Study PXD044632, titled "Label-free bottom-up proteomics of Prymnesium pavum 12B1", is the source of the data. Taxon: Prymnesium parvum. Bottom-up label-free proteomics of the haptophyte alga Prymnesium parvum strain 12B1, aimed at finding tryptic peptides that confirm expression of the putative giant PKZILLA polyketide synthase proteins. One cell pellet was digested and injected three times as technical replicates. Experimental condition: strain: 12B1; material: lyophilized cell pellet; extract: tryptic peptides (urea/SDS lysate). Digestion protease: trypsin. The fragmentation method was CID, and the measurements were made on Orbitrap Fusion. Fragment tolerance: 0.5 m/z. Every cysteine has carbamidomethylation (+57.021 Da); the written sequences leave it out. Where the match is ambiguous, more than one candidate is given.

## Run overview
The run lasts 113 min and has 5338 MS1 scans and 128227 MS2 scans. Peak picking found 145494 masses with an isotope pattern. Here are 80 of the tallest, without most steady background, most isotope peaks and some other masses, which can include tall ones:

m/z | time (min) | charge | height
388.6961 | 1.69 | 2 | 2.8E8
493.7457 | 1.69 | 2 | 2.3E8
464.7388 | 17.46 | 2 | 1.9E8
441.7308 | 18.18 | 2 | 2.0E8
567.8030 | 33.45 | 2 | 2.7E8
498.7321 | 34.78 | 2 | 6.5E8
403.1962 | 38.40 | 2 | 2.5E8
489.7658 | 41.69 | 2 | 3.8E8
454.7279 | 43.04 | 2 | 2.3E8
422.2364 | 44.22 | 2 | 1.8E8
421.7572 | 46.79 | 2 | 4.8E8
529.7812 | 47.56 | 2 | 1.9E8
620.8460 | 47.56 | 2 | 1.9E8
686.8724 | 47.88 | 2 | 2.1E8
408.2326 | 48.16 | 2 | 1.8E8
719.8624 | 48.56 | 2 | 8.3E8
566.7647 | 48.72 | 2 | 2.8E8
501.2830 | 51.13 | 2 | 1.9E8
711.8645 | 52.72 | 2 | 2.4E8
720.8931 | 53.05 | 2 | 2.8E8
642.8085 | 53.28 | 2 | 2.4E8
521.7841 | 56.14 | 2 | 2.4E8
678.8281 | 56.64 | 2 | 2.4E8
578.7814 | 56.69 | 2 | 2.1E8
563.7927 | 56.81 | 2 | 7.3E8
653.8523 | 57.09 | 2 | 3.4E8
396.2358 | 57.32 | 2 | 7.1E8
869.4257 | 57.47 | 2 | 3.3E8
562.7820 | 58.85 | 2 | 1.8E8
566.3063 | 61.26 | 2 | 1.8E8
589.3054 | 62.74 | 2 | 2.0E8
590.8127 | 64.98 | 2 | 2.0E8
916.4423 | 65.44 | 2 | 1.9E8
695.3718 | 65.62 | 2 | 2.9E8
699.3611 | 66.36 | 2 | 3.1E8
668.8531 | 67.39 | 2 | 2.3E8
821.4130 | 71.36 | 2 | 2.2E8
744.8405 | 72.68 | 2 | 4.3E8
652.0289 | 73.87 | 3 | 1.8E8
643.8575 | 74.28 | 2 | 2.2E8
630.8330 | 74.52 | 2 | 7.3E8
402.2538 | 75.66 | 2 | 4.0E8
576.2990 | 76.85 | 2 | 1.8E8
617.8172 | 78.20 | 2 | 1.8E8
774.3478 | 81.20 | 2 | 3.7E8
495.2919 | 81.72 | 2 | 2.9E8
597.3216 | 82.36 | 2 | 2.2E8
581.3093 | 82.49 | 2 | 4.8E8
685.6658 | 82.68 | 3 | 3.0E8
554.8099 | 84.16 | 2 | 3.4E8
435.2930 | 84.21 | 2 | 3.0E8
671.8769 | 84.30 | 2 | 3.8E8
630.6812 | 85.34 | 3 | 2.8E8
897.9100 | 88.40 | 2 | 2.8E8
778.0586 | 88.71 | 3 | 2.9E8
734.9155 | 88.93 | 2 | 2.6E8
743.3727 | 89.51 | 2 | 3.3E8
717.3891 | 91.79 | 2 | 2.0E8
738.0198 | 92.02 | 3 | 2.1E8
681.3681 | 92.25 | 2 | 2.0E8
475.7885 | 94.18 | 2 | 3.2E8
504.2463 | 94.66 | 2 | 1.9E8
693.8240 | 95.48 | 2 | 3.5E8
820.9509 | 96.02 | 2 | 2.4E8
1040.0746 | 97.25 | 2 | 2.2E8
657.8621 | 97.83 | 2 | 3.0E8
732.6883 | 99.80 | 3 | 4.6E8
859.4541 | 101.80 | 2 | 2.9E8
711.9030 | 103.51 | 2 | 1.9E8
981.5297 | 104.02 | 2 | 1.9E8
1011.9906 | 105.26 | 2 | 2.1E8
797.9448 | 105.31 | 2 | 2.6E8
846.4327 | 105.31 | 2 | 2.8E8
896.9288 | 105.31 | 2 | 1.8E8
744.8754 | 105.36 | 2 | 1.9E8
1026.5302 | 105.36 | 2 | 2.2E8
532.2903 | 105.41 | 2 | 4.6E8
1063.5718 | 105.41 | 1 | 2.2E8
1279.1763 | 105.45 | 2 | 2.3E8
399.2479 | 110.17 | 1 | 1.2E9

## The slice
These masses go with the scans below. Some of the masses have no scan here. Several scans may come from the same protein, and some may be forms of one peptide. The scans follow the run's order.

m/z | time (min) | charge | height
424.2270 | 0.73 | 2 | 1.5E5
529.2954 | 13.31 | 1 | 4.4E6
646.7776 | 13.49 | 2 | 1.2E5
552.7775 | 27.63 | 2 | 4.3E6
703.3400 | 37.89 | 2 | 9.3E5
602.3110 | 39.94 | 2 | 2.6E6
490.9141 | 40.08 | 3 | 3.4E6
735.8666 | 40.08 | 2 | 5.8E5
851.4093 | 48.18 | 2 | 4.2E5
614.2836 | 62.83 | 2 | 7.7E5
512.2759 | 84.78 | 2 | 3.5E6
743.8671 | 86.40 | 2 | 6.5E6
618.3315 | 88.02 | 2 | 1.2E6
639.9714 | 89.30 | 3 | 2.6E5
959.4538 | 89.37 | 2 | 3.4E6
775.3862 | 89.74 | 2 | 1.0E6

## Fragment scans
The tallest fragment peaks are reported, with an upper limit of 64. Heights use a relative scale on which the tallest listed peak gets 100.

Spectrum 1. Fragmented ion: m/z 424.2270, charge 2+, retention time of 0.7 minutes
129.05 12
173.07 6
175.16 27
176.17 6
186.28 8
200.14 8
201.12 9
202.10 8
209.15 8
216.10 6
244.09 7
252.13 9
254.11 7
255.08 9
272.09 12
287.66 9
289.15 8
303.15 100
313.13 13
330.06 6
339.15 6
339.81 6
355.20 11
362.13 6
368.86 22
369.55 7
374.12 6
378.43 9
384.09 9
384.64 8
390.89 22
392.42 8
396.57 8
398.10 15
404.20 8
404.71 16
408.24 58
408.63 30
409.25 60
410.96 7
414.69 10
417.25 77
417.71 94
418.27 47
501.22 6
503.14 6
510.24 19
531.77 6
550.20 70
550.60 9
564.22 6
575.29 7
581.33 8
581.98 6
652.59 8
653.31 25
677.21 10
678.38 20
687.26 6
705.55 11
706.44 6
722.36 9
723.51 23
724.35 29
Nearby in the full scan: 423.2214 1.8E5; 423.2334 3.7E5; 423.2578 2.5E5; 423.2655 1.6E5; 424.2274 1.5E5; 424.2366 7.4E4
Fragment assignments: -
ID: unknown

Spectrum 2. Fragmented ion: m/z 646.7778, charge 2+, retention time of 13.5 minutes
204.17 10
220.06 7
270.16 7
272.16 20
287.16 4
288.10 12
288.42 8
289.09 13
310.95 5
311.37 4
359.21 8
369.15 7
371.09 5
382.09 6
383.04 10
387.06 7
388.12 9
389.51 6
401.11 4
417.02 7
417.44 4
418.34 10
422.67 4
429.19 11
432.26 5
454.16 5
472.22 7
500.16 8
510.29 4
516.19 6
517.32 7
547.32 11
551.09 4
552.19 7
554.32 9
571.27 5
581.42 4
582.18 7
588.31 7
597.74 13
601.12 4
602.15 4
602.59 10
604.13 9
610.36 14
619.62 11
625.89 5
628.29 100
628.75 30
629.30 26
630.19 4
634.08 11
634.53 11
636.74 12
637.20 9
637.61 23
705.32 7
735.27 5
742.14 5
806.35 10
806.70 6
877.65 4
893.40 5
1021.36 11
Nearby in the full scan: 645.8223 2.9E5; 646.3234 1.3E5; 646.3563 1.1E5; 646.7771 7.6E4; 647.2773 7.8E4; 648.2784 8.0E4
Fragment assignments:
272.16	y2 +PR
387.06	y3 +D
547.32	y4 +C
634.08	y5 +S
705.32	y6 +A
806.35	y7 +T
893.40	y8 +S
588.31	b6
1021.36	b10
369.15	y3-H2O
382.09	b4-H2O
383.04	b4-NH3
571.27	b6-NH3
637.61	precursor-H2O++
ID: EAQASTASCDPR
Probability: 99%
Source protein: Major facilitator superfamily (MFS) profile domain-containing protein (AB1Y20_018337, A0AB34JN41)

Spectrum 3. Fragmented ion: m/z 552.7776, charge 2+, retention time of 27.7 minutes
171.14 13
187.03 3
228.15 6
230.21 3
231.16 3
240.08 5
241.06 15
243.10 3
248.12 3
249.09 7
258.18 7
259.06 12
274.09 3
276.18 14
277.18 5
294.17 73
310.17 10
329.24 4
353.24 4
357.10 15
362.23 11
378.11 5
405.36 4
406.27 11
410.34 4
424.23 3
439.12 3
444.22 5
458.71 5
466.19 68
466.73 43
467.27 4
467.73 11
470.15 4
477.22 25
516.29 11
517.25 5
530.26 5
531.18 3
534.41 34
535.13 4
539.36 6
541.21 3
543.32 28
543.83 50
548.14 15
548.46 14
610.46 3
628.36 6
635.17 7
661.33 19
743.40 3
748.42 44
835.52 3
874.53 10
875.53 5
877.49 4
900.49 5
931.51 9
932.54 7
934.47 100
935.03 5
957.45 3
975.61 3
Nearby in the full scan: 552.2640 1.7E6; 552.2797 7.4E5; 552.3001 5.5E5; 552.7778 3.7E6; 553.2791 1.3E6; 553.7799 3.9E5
Fragment assignments:
248.12	y2 +TK
362.23	y3 +N
477.22	y4 +D
548.46	y5 +A
661.33	y6 +I
748.42	y7 +S
877.49	y8 +E
934.47	y9 +G
171.14	b2 +AV
228.15	b3 +G
357.10	b4 +E
444.22	b5 +S
628.36	b7 +IA
743.40	b8 +D
230.21	y2-H2O
530.26	y5-H2O
539.36	b6-H2O
329.24	a4
543.83	precursor-H2O++
ID: AVGESIADNTK
Probability: 99%
Source protein: NADH dehydrogenase [ubiquinone] iron-sulfur protein 4, mitochondrial (AB1Y20_013435, A0AB34IIN7)

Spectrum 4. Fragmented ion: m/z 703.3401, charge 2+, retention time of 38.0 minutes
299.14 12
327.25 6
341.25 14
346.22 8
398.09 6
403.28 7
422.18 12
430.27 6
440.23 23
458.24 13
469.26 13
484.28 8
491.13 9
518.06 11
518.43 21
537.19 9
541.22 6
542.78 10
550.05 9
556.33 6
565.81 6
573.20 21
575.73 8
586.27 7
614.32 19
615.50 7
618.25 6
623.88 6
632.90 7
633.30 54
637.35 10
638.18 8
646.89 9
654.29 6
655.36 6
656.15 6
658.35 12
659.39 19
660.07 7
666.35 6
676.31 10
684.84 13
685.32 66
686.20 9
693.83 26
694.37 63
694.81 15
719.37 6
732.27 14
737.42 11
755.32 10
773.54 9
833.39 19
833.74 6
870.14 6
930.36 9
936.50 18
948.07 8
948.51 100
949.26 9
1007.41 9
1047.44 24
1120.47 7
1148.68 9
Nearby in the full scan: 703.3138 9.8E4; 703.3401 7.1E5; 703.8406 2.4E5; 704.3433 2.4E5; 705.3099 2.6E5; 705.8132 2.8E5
Fragment assignments:
346.22	y3 +AQK
518.43	y5 +GD
633.30	y6 +D
732.27	y7 +V
833.39	y8 +T
948.51	y9 +D
1047.44	y10 +V
1148.68	y11 +T
618.25	y12++ +S
646.89	y13++ +G
458.24	b5
573.20	b6 +D
773.54	b8 +TV
930.36	y9-H2O
341.25	b4-H2O
440.23	b5-H2O
755.32	b8-H2O
430.27	a5
694.37	precursor-H2O++
ID: LGSTVDTVDGDAQK
Probability: 99%
Source protein: Major facilitator superfamily (MFS) profile domain-containing protein (AB1Y20_018337, A0AB34JN41)

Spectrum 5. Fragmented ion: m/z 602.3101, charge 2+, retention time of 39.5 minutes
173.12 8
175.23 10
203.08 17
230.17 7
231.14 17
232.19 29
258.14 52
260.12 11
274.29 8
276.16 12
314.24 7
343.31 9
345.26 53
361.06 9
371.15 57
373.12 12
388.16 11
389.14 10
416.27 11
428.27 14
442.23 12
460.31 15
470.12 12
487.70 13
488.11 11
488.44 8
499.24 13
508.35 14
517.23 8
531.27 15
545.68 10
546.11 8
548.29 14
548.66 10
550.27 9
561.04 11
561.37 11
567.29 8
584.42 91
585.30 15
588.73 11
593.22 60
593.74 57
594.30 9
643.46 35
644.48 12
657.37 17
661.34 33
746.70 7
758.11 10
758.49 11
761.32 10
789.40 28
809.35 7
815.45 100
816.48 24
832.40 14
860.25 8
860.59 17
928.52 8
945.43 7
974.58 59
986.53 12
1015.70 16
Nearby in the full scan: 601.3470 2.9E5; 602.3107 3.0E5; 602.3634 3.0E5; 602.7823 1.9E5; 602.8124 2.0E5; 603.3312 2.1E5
Fragment assignments:
388.16	y4
643.46	y7 +PSA
758.49	y8 +D
815.45	y9 +G
928.52	y10 +L
1015.70	y11 +S
508.35	y11++
276.16	b3 +STS
561.37	b6 +LGD
986.53	b11
258.14	b3-H2O
428.27	b5-H2O
593.22	precursor-H2O++
644.48	y7 M+1
ID: STSLGDPSAVAAK
Probability: 99%
Source protein: 6-phosphofructo-2-kinase domain-containing protein (AB1Y20_014150, A0AB34IFD4)

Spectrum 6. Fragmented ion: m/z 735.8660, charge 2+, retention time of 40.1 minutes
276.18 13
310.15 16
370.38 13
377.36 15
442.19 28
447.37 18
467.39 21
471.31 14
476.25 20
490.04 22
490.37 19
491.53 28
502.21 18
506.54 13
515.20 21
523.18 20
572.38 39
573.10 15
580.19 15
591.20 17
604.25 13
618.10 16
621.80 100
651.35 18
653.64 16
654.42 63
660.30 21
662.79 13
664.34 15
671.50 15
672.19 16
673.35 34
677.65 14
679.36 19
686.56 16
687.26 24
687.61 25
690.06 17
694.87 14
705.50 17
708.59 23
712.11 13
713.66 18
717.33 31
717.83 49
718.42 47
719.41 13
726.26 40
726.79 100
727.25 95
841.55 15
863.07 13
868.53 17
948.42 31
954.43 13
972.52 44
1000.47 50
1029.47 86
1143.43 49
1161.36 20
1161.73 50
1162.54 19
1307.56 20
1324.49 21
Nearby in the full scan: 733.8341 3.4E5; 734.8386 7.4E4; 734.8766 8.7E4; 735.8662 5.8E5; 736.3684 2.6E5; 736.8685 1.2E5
Fragment assignments:
523.18	y4
660.30	y5 +H
972.52	y8 +PNT
1029.47	y9 +G
515.20	y9++
1143.43	y10 +N
572.38	y10++
621.80	y11++ +V
679.36	y12++ +D
442.19	b4
948.42	b9
1161.73	b11 +NV
1324.49	b12 +Y
954.43	y8-H2O
1307.56	b12-NH3
471.31	a5
310.15	y2 or b3-H2O
726.79	precursor-H2O++
1162.54	b11 M+1
ID: IDVNGPNTHNVYK
Probability: 99%
Source protein: Glutathione peroxidase (AB1Y20_011710, A0AB34IIY4)

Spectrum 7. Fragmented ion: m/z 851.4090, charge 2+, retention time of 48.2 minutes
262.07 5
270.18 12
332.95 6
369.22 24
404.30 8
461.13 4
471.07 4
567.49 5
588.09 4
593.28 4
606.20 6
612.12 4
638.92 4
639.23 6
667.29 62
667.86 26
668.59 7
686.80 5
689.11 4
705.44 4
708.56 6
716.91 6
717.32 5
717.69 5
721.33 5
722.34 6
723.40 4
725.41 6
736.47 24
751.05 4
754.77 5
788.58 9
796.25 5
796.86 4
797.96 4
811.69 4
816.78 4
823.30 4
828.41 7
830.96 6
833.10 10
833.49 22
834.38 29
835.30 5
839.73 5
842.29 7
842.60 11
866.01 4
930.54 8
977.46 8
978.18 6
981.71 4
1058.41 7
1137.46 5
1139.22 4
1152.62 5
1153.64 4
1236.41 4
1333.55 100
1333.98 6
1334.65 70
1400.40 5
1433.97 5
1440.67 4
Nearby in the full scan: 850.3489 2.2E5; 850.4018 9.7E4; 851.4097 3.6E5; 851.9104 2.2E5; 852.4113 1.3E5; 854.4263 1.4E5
Fragment assignments:
262.07	y2 +SR
404.30	y4 +AA
721.33	y7 +SDD
977.46	y9 +QQ
1137.46	y10 +C
1333.55	y12 +PV
667.29	y12++
716.91	y13++ +V
270.18	b3 +VAV
369.22	b4 +V
725.41	b7 +PVC
1440.67	b14
842.60	precursor-H2O++
ID: VAVVPVCQQSDDAASR
Probability: 99%
Source protein: Phospholipase B-like (AB1Y20_019711, A0AB34JV56)

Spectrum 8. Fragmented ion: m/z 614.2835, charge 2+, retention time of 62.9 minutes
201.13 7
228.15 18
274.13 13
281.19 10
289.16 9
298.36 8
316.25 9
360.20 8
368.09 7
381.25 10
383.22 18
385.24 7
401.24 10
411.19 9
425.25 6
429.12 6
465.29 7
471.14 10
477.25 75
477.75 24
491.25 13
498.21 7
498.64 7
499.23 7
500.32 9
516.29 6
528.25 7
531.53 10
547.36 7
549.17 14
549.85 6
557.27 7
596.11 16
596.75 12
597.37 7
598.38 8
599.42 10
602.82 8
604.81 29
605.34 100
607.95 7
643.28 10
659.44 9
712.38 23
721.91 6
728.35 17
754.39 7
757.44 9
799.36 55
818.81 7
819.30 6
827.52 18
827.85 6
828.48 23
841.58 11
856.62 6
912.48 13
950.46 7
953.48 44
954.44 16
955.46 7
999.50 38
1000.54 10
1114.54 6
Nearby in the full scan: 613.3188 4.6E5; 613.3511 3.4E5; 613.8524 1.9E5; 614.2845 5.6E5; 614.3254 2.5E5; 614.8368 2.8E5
Fragment assignments:
549.17	y4
712.38	y5 +Y
799.36	y6 +S
912.48	y7 +L
999.50	y8 +S
500.32	y8++
1114.54	y9 +D
316.25	b3 +LDS
516.29	b5 +LS
289.16	y2-NH3
411.19	b4-H2O
498.21	b5-H2O
201.13	a2
401.24	a4
605.34	precursor-H2O++
1000.54	y8 M+1
ID: LDSLSYDQMR
Probability: 99%
Source protein: 6-phosphofructo-2-kinase domain-containing protein (AB1Y20_014150, A0AB34IFD4)

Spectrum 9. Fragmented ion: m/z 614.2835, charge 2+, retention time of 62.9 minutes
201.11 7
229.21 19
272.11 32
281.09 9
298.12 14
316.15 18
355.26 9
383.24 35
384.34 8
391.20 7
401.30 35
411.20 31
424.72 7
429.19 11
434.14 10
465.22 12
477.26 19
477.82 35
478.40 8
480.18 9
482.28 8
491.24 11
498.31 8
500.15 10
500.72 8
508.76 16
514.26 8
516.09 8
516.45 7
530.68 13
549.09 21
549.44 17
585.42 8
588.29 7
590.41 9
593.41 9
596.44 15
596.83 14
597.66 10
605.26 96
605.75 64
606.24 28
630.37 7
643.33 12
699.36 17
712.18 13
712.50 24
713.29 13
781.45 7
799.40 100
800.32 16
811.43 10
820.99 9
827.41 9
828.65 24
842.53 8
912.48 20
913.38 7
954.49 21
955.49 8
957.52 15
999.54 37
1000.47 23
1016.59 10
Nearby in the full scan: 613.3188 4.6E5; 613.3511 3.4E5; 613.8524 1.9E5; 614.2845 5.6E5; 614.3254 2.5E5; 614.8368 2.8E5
The same precursor as scan 8 and at about the same time. The peaks in common include scan 8's b3, b5, y4, y5, y6, y7 and y8.
Fragment assignments:
434.14	y3 +QMR
549.44	y4 +D
712.50	y5 +Y
799.40	y6 +S
912.48	y7 +L
999.54	y8 +S
229.21	b2 +LD
316.15	b3 +S
429.19	b4 +L
516.45	b5 +S
781.45	y6-H2O
391.20	y6-H2O++
298.12	b3-H2O
411.20	b4-H2O
498.31	b5-H2O
201.11	a2
401.30	a4
605.26	precursor-H2O++
800.32	y6 M+1
913.38	y7 M+1
1000.47	y8 M+1
ID: LDSLSYDQMR
Probability: 99%
Source protein: 6-phosphofructo-2-kinase domain-containing protein (AB1Y20_014150, A0AB34IFD4)

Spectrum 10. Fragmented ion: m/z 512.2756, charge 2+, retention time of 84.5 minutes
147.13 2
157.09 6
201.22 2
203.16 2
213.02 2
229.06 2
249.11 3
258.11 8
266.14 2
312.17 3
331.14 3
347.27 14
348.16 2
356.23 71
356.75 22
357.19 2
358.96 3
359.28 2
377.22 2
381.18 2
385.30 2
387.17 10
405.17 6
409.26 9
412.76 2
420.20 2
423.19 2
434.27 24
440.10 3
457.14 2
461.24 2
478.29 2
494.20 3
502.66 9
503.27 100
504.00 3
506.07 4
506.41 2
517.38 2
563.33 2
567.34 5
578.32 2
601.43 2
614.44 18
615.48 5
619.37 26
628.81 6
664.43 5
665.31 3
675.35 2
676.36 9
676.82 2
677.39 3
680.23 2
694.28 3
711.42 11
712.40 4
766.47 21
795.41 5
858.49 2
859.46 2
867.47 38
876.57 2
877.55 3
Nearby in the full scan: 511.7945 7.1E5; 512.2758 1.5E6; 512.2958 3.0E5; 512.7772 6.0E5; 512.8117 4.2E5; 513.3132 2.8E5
Fragment assignments:
147.13	y1 +K
423.19	y3 +FE
619.37	y5 +PV
766.47	y6 +F
867.47	y7 +T
434.27	y7++
157.09	b2 +GV
258.11	b3 +T
877.55	b8
387.17	b4-H2O
859.46	b8-H2O
377.22	a4
503.27	precursor-H2O++
ID: GVTFPVFEK
Probability: 98%
Source protein: Glutathione peroxidase (AB1Y20_011710, A0AB34IIY4)

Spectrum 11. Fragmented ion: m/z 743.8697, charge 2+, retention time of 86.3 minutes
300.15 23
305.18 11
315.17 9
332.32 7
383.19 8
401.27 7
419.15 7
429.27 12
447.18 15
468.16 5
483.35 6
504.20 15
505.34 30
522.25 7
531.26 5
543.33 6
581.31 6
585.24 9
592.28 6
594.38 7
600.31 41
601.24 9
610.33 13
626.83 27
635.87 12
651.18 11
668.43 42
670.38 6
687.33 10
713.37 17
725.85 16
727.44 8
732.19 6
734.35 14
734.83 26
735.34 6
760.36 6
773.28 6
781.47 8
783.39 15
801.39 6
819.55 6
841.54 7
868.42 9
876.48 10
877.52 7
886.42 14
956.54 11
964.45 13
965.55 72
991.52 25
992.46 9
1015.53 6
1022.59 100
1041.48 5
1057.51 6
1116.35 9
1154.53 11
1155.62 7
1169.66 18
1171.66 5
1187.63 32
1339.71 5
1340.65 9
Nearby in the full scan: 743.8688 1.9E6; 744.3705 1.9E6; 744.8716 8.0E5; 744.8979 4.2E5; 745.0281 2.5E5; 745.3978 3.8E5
Fragment assignments:
305.18	y3 +SAK
505.34	y5 +SL
668.43	y6 +Y
781.47	y7 +L
868.42	y8 +S
965.55	y9 +P
483.35	y9++
1022.59	y10 +G
1169.66	y11 +F
635.87	y12++ +T
522.25	b5
819.55	b8 +PSL
1340.65	b13
401.27	y4-NH3
626.83	y12-H2O++
1339.71	y13-H2O
670.38	y13-H2O++
300.15	b3-H2O
447.18	b4-H2O
504.20	b5-H2O
801.39	b8-H2O
964.45	b9-H2O
1041.48	a10
734.83	precursor-H2O++
ID: ESTFGPSLYSLSAK
Probability: 99%
Source protein: Glutathione peroxidase (AB1Y20_011710, A0AB34IIY4)

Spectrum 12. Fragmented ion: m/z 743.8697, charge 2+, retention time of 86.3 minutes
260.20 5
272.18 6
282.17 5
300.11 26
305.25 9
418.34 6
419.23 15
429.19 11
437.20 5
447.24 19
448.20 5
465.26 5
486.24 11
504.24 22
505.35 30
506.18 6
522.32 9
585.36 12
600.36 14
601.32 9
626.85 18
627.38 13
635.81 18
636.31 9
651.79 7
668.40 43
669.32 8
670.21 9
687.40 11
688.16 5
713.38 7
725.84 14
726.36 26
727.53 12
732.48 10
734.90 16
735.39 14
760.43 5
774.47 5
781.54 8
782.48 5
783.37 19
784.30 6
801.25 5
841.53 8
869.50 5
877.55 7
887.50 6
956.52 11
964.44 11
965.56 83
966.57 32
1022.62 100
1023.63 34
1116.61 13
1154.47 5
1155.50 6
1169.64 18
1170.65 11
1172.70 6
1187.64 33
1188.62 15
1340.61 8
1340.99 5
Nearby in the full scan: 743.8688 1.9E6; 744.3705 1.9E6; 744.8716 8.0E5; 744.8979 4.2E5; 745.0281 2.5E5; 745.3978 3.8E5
Same precursor as scan 11 and at about the same time. The peaks in common include that scan's y3, y5, y6, y7, y9, y10, y11 and y12++.
Fragment assignments:
305.25	y3 +SAK
418.34	y4 +L
505.35	y5 +S
668.40	y6 +Y
781.54	y7 +L
965.56	y9 +PS
1022.62	y10 +G
1169.64	y11 +F
585.36	y11++
635.81	y12++ +T
465.26	b4
522.32	b5 +G
626.85	y12-H2O++
300.11	b3-H2O
447.24	b4-H2O
504.24	b5-H2O
964.44	b9-H2O
437.20	a4
734.90	precursor-H2O++
506.18	y5 M+1
669.32	y6 M+1
782.48	y7 M+1
966.57	y9 M+1
1023.63	y10 M+1
1170.65	y11 M+1
ID: ESTFGPSLYSLSAK
Probability: 99%
Source protein: Glutathione peroxidase (AB1Y20_011710, A0AB34IIY4)

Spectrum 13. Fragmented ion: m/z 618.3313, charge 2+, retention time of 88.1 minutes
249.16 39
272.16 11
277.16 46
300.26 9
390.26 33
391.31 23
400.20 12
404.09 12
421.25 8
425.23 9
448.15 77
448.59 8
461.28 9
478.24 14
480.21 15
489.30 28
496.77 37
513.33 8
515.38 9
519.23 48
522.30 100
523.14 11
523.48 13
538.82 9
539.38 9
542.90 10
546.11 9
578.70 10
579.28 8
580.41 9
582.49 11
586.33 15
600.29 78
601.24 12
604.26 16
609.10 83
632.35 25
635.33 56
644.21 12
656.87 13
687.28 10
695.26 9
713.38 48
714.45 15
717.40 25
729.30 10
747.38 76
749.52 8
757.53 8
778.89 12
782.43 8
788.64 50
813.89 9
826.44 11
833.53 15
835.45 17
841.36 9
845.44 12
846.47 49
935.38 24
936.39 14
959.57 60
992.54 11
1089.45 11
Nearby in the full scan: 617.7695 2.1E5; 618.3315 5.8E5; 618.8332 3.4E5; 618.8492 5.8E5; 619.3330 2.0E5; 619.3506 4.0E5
Fragment assignments:
448.15	y4
519.23	y5 +A
632.35	y6 +L
747.38	y7 +D
846.47	y8 +V
959.57	y9 +L
277.16	b2 +LY
390.26	b3 +L
489.30	b4 +V
604.26	b5 +D
717.40	b6 +L
845.44	b8 +AG
586.33	b5-H2O
249.16	a2
461.28	a4
609.10	precursor-H2O++
ID: LYLVDLAGSER
Probability: 99%
Source protein: Kinesin-like protein (AB1Y20_000102, A0AB34K7I7)

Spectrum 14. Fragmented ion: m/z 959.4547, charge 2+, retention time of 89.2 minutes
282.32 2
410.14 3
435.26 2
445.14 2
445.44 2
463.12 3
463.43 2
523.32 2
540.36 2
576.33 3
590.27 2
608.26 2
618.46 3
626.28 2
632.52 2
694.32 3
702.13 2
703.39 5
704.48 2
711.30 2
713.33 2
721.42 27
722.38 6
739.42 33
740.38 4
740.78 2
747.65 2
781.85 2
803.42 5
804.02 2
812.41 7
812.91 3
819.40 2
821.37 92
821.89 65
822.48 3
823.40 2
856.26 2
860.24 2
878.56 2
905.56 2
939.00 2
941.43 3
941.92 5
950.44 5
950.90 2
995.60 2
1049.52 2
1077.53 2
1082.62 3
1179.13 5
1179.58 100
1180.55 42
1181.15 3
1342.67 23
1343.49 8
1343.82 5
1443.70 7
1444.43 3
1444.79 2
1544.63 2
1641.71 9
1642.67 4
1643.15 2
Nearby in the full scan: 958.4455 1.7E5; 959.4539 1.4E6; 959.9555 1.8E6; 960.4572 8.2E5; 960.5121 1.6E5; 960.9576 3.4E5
Fragment assignments:
618.46	y5
995.60	y8 +TFE
1082.62	y9 +S
1179.58	y10 +P
590.27	y10++
1342.67	y11 +Y
1443.70	y12 +T
1544.63	y13 +T
1641.71	y14 +P
821.37	y14++
576.33	b5
739.42	b6 +Y
721.42	b6-H2O
905.56	b8-H2O
711.30	a6
950.44	precursor-H2O++
740.38	b6 M+1
1180.55	y10 M+1
1343.49	y11 M+1
ID: YLPTTYPSTFENDIEK
Probability: 99%
Source protein: Glutathione peroxidase (AB1Y20_011710, A0AB34IIY4)

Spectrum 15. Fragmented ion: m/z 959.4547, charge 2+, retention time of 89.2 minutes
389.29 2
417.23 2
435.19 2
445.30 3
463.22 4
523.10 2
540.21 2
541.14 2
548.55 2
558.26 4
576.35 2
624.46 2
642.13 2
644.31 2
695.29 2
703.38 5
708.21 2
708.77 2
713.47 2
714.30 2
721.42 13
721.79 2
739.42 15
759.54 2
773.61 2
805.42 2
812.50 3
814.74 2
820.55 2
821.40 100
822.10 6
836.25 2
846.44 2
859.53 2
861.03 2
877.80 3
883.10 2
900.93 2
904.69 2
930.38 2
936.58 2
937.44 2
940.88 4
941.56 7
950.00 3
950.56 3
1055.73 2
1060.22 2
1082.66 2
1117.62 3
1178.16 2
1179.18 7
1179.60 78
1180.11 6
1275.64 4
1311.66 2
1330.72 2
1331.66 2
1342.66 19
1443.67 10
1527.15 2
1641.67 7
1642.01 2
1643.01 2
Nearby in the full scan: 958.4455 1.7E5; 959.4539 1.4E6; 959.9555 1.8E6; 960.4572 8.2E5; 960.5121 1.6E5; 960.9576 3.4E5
Same precursor as scan 14 and at about the same time. Shared peaks include scan 14's b5, b6, y10, y11, y12, y14 and y14++.
Fragment assignments:
389.29	y3 +IEK
1179.60	y10
1342.66	y11 +Y
1443.67	y12 +T
1641.67	y14 +PT
821.40	y14++
576.35	b5
739.42	b6 +Y
812.50	y14-H2O++
558.26	b5-H2O
721.42	b6-H2O
950.56	precursor-H2O++
ID: YLPTTYPSTFENDIEK
Probability: 99%
Source protein: Glutathione peroxidase (AB1Y20_011710, A0AB34IIY4)

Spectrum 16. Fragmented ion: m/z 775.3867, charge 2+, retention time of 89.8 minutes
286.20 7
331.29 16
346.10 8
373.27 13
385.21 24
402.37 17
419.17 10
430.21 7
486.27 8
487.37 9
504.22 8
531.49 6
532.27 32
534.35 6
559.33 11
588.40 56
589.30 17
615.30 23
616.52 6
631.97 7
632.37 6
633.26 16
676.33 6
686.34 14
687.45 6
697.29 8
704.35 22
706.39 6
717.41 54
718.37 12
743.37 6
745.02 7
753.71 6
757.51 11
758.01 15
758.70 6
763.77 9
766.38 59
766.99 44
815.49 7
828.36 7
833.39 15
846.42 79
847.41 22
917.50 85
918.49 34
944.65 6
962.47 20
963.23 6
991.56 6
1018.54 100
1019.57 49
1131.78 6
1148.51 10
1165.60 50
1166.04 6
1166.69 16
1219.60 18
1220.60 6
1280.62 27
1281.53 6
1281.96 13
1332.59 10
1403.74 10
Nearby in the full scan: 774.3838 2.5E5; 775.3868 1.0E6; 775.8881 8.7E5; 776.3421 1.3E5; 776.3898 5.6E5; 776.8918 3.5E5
Fragment assignments:
331.29	y3 +LAK
402.37	y4 +A
531.49	y5 +E
588.40	y6 +G
717.41	y7 +E
846.42	y8 +E
917.50	y9 +A
1018.54	y10 +T
1165.60	y11 +F
1280.62	y12 +D
697.29	y13++ +L
385.21	b4
532.27	b5 +F
633.26	b6 +T
704.35	b7 +A
833.39	b8 +E
962.47	b9 +E
1148.51	b11 +GE
1219.60	b12 +A
1332.59	b13 +L
1403.74	b14 +A
828.36	y8-H2O
631.97	y12-H2O++
615.30	b6-H2O
686.34	b7-H2O
815.49	b8-H2O
504.22	a5
676.33	a7
991.56	a10
766.38	precursor-H2O++
589.30	y6 M+1
687.45	b7-H2O M+1
718.37	y7 M+1
847.41	y8 M+1
918.49	y9 M+1
1220.60	b12 M+1
1281.53	y12 M+1
ID: VGLDFTAEEGEALAK
Probability: 99%
Source protein: Endoribonuclease L-PSP/chorismate mutase-like domain-containing protein (AB1Y20_018326, A0AB34JNG7)

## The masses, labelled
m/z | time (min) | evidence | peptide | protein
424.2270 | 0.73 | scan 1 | no label | -
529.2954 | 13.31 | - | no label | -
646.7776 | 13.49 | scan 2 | EAQASTASCDPR | Major facilitator superfamily (MFS) profile domain-containing protein (A0AB34JN41)
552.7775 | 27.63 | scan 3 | AVGESIADNTK | NADH dehydrogenase [ubiquinone] iron-sulfur protein 4, mitochondrial (A0AB34IIN7)
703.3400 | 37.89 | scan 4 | LGSTVDTVDGDAQK | Major facilitator superfamily (MFS) profile domain-containing protein (A0AB34JN41)
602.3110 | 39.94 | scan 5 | STSLGDPSAVAAK | 6-phosphofructo-2-kinase domain-containing protein (A0AB34IFD4)
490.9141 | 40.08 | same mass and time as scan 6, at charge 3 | IDVNGPNTHNVYK | Glutathione peroxidase (A0AB34IIY4)
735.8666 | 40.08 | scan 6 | IDVNGPNTHNVYK | Glutathione peroxidase (A0AB34IIY4)
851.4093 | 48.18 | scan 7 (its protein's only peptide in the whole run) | VAVVPVCQQSDDAASR | Phospholipase B-like (A0AB34JV56) (rests on one peptide)
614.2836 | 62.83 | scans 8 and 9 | LDSLSYDQMR | 6-phosphofructo-2-kinase domain-containing protein (A0AB34IFD4)
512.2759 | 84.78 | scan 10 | GVTFPVFEK | Glutathione peroxidase (A0AB34IIY4)
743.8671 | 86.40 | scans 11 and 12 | ESTFGPSLYSLSAK | Glutathione peroxidase (A0AB34IIY4)
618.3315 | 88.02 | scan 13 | LYLVDLAGSER | Kinesin-like protein (A0AB34K7I7)
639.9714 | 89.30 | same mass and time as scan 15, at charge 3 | YLPTTYPSTFENDIEK | Glutathione peroxidase (A0AB34IIY4)
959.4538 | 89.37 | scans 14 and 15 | YLPTTYPSTFENDIEK | Glutathione peroxidase (A0AB34IIY4)
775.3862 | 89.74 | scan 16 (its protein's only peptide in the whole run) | VGLDFTAEEGEALAK | Endoribonuclease L-PSP/chorismate mutase-like domain-containing protein (A0AB34JNG7) (rests on one peptide)

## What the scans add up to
- Scans 2 and 4: 2 peptides of Major facilitator superfamily (MFS) profile domain-containing protein (AB1Y20_018337, A0AB34JN41). These scans cover residues 302-313 and 521-534 of its 778 residues.
- Scans 5, 8 and 9: 2 peptides of 6-phosphofructo-2-kinase domain-containing protein (AB1Y20_014150, A0AB34IFD4). These scans cover residues 5-17 and 433-442 of its 625 residues.
- Scans 6, 10, 11, 12, 14 and 15: 4 peptides of Glutathione peroxidase (AB1Y20_011710, A0AB34IIY4). These scans cover residues 15-28, 84-105 and 137-152 of its 159 residues.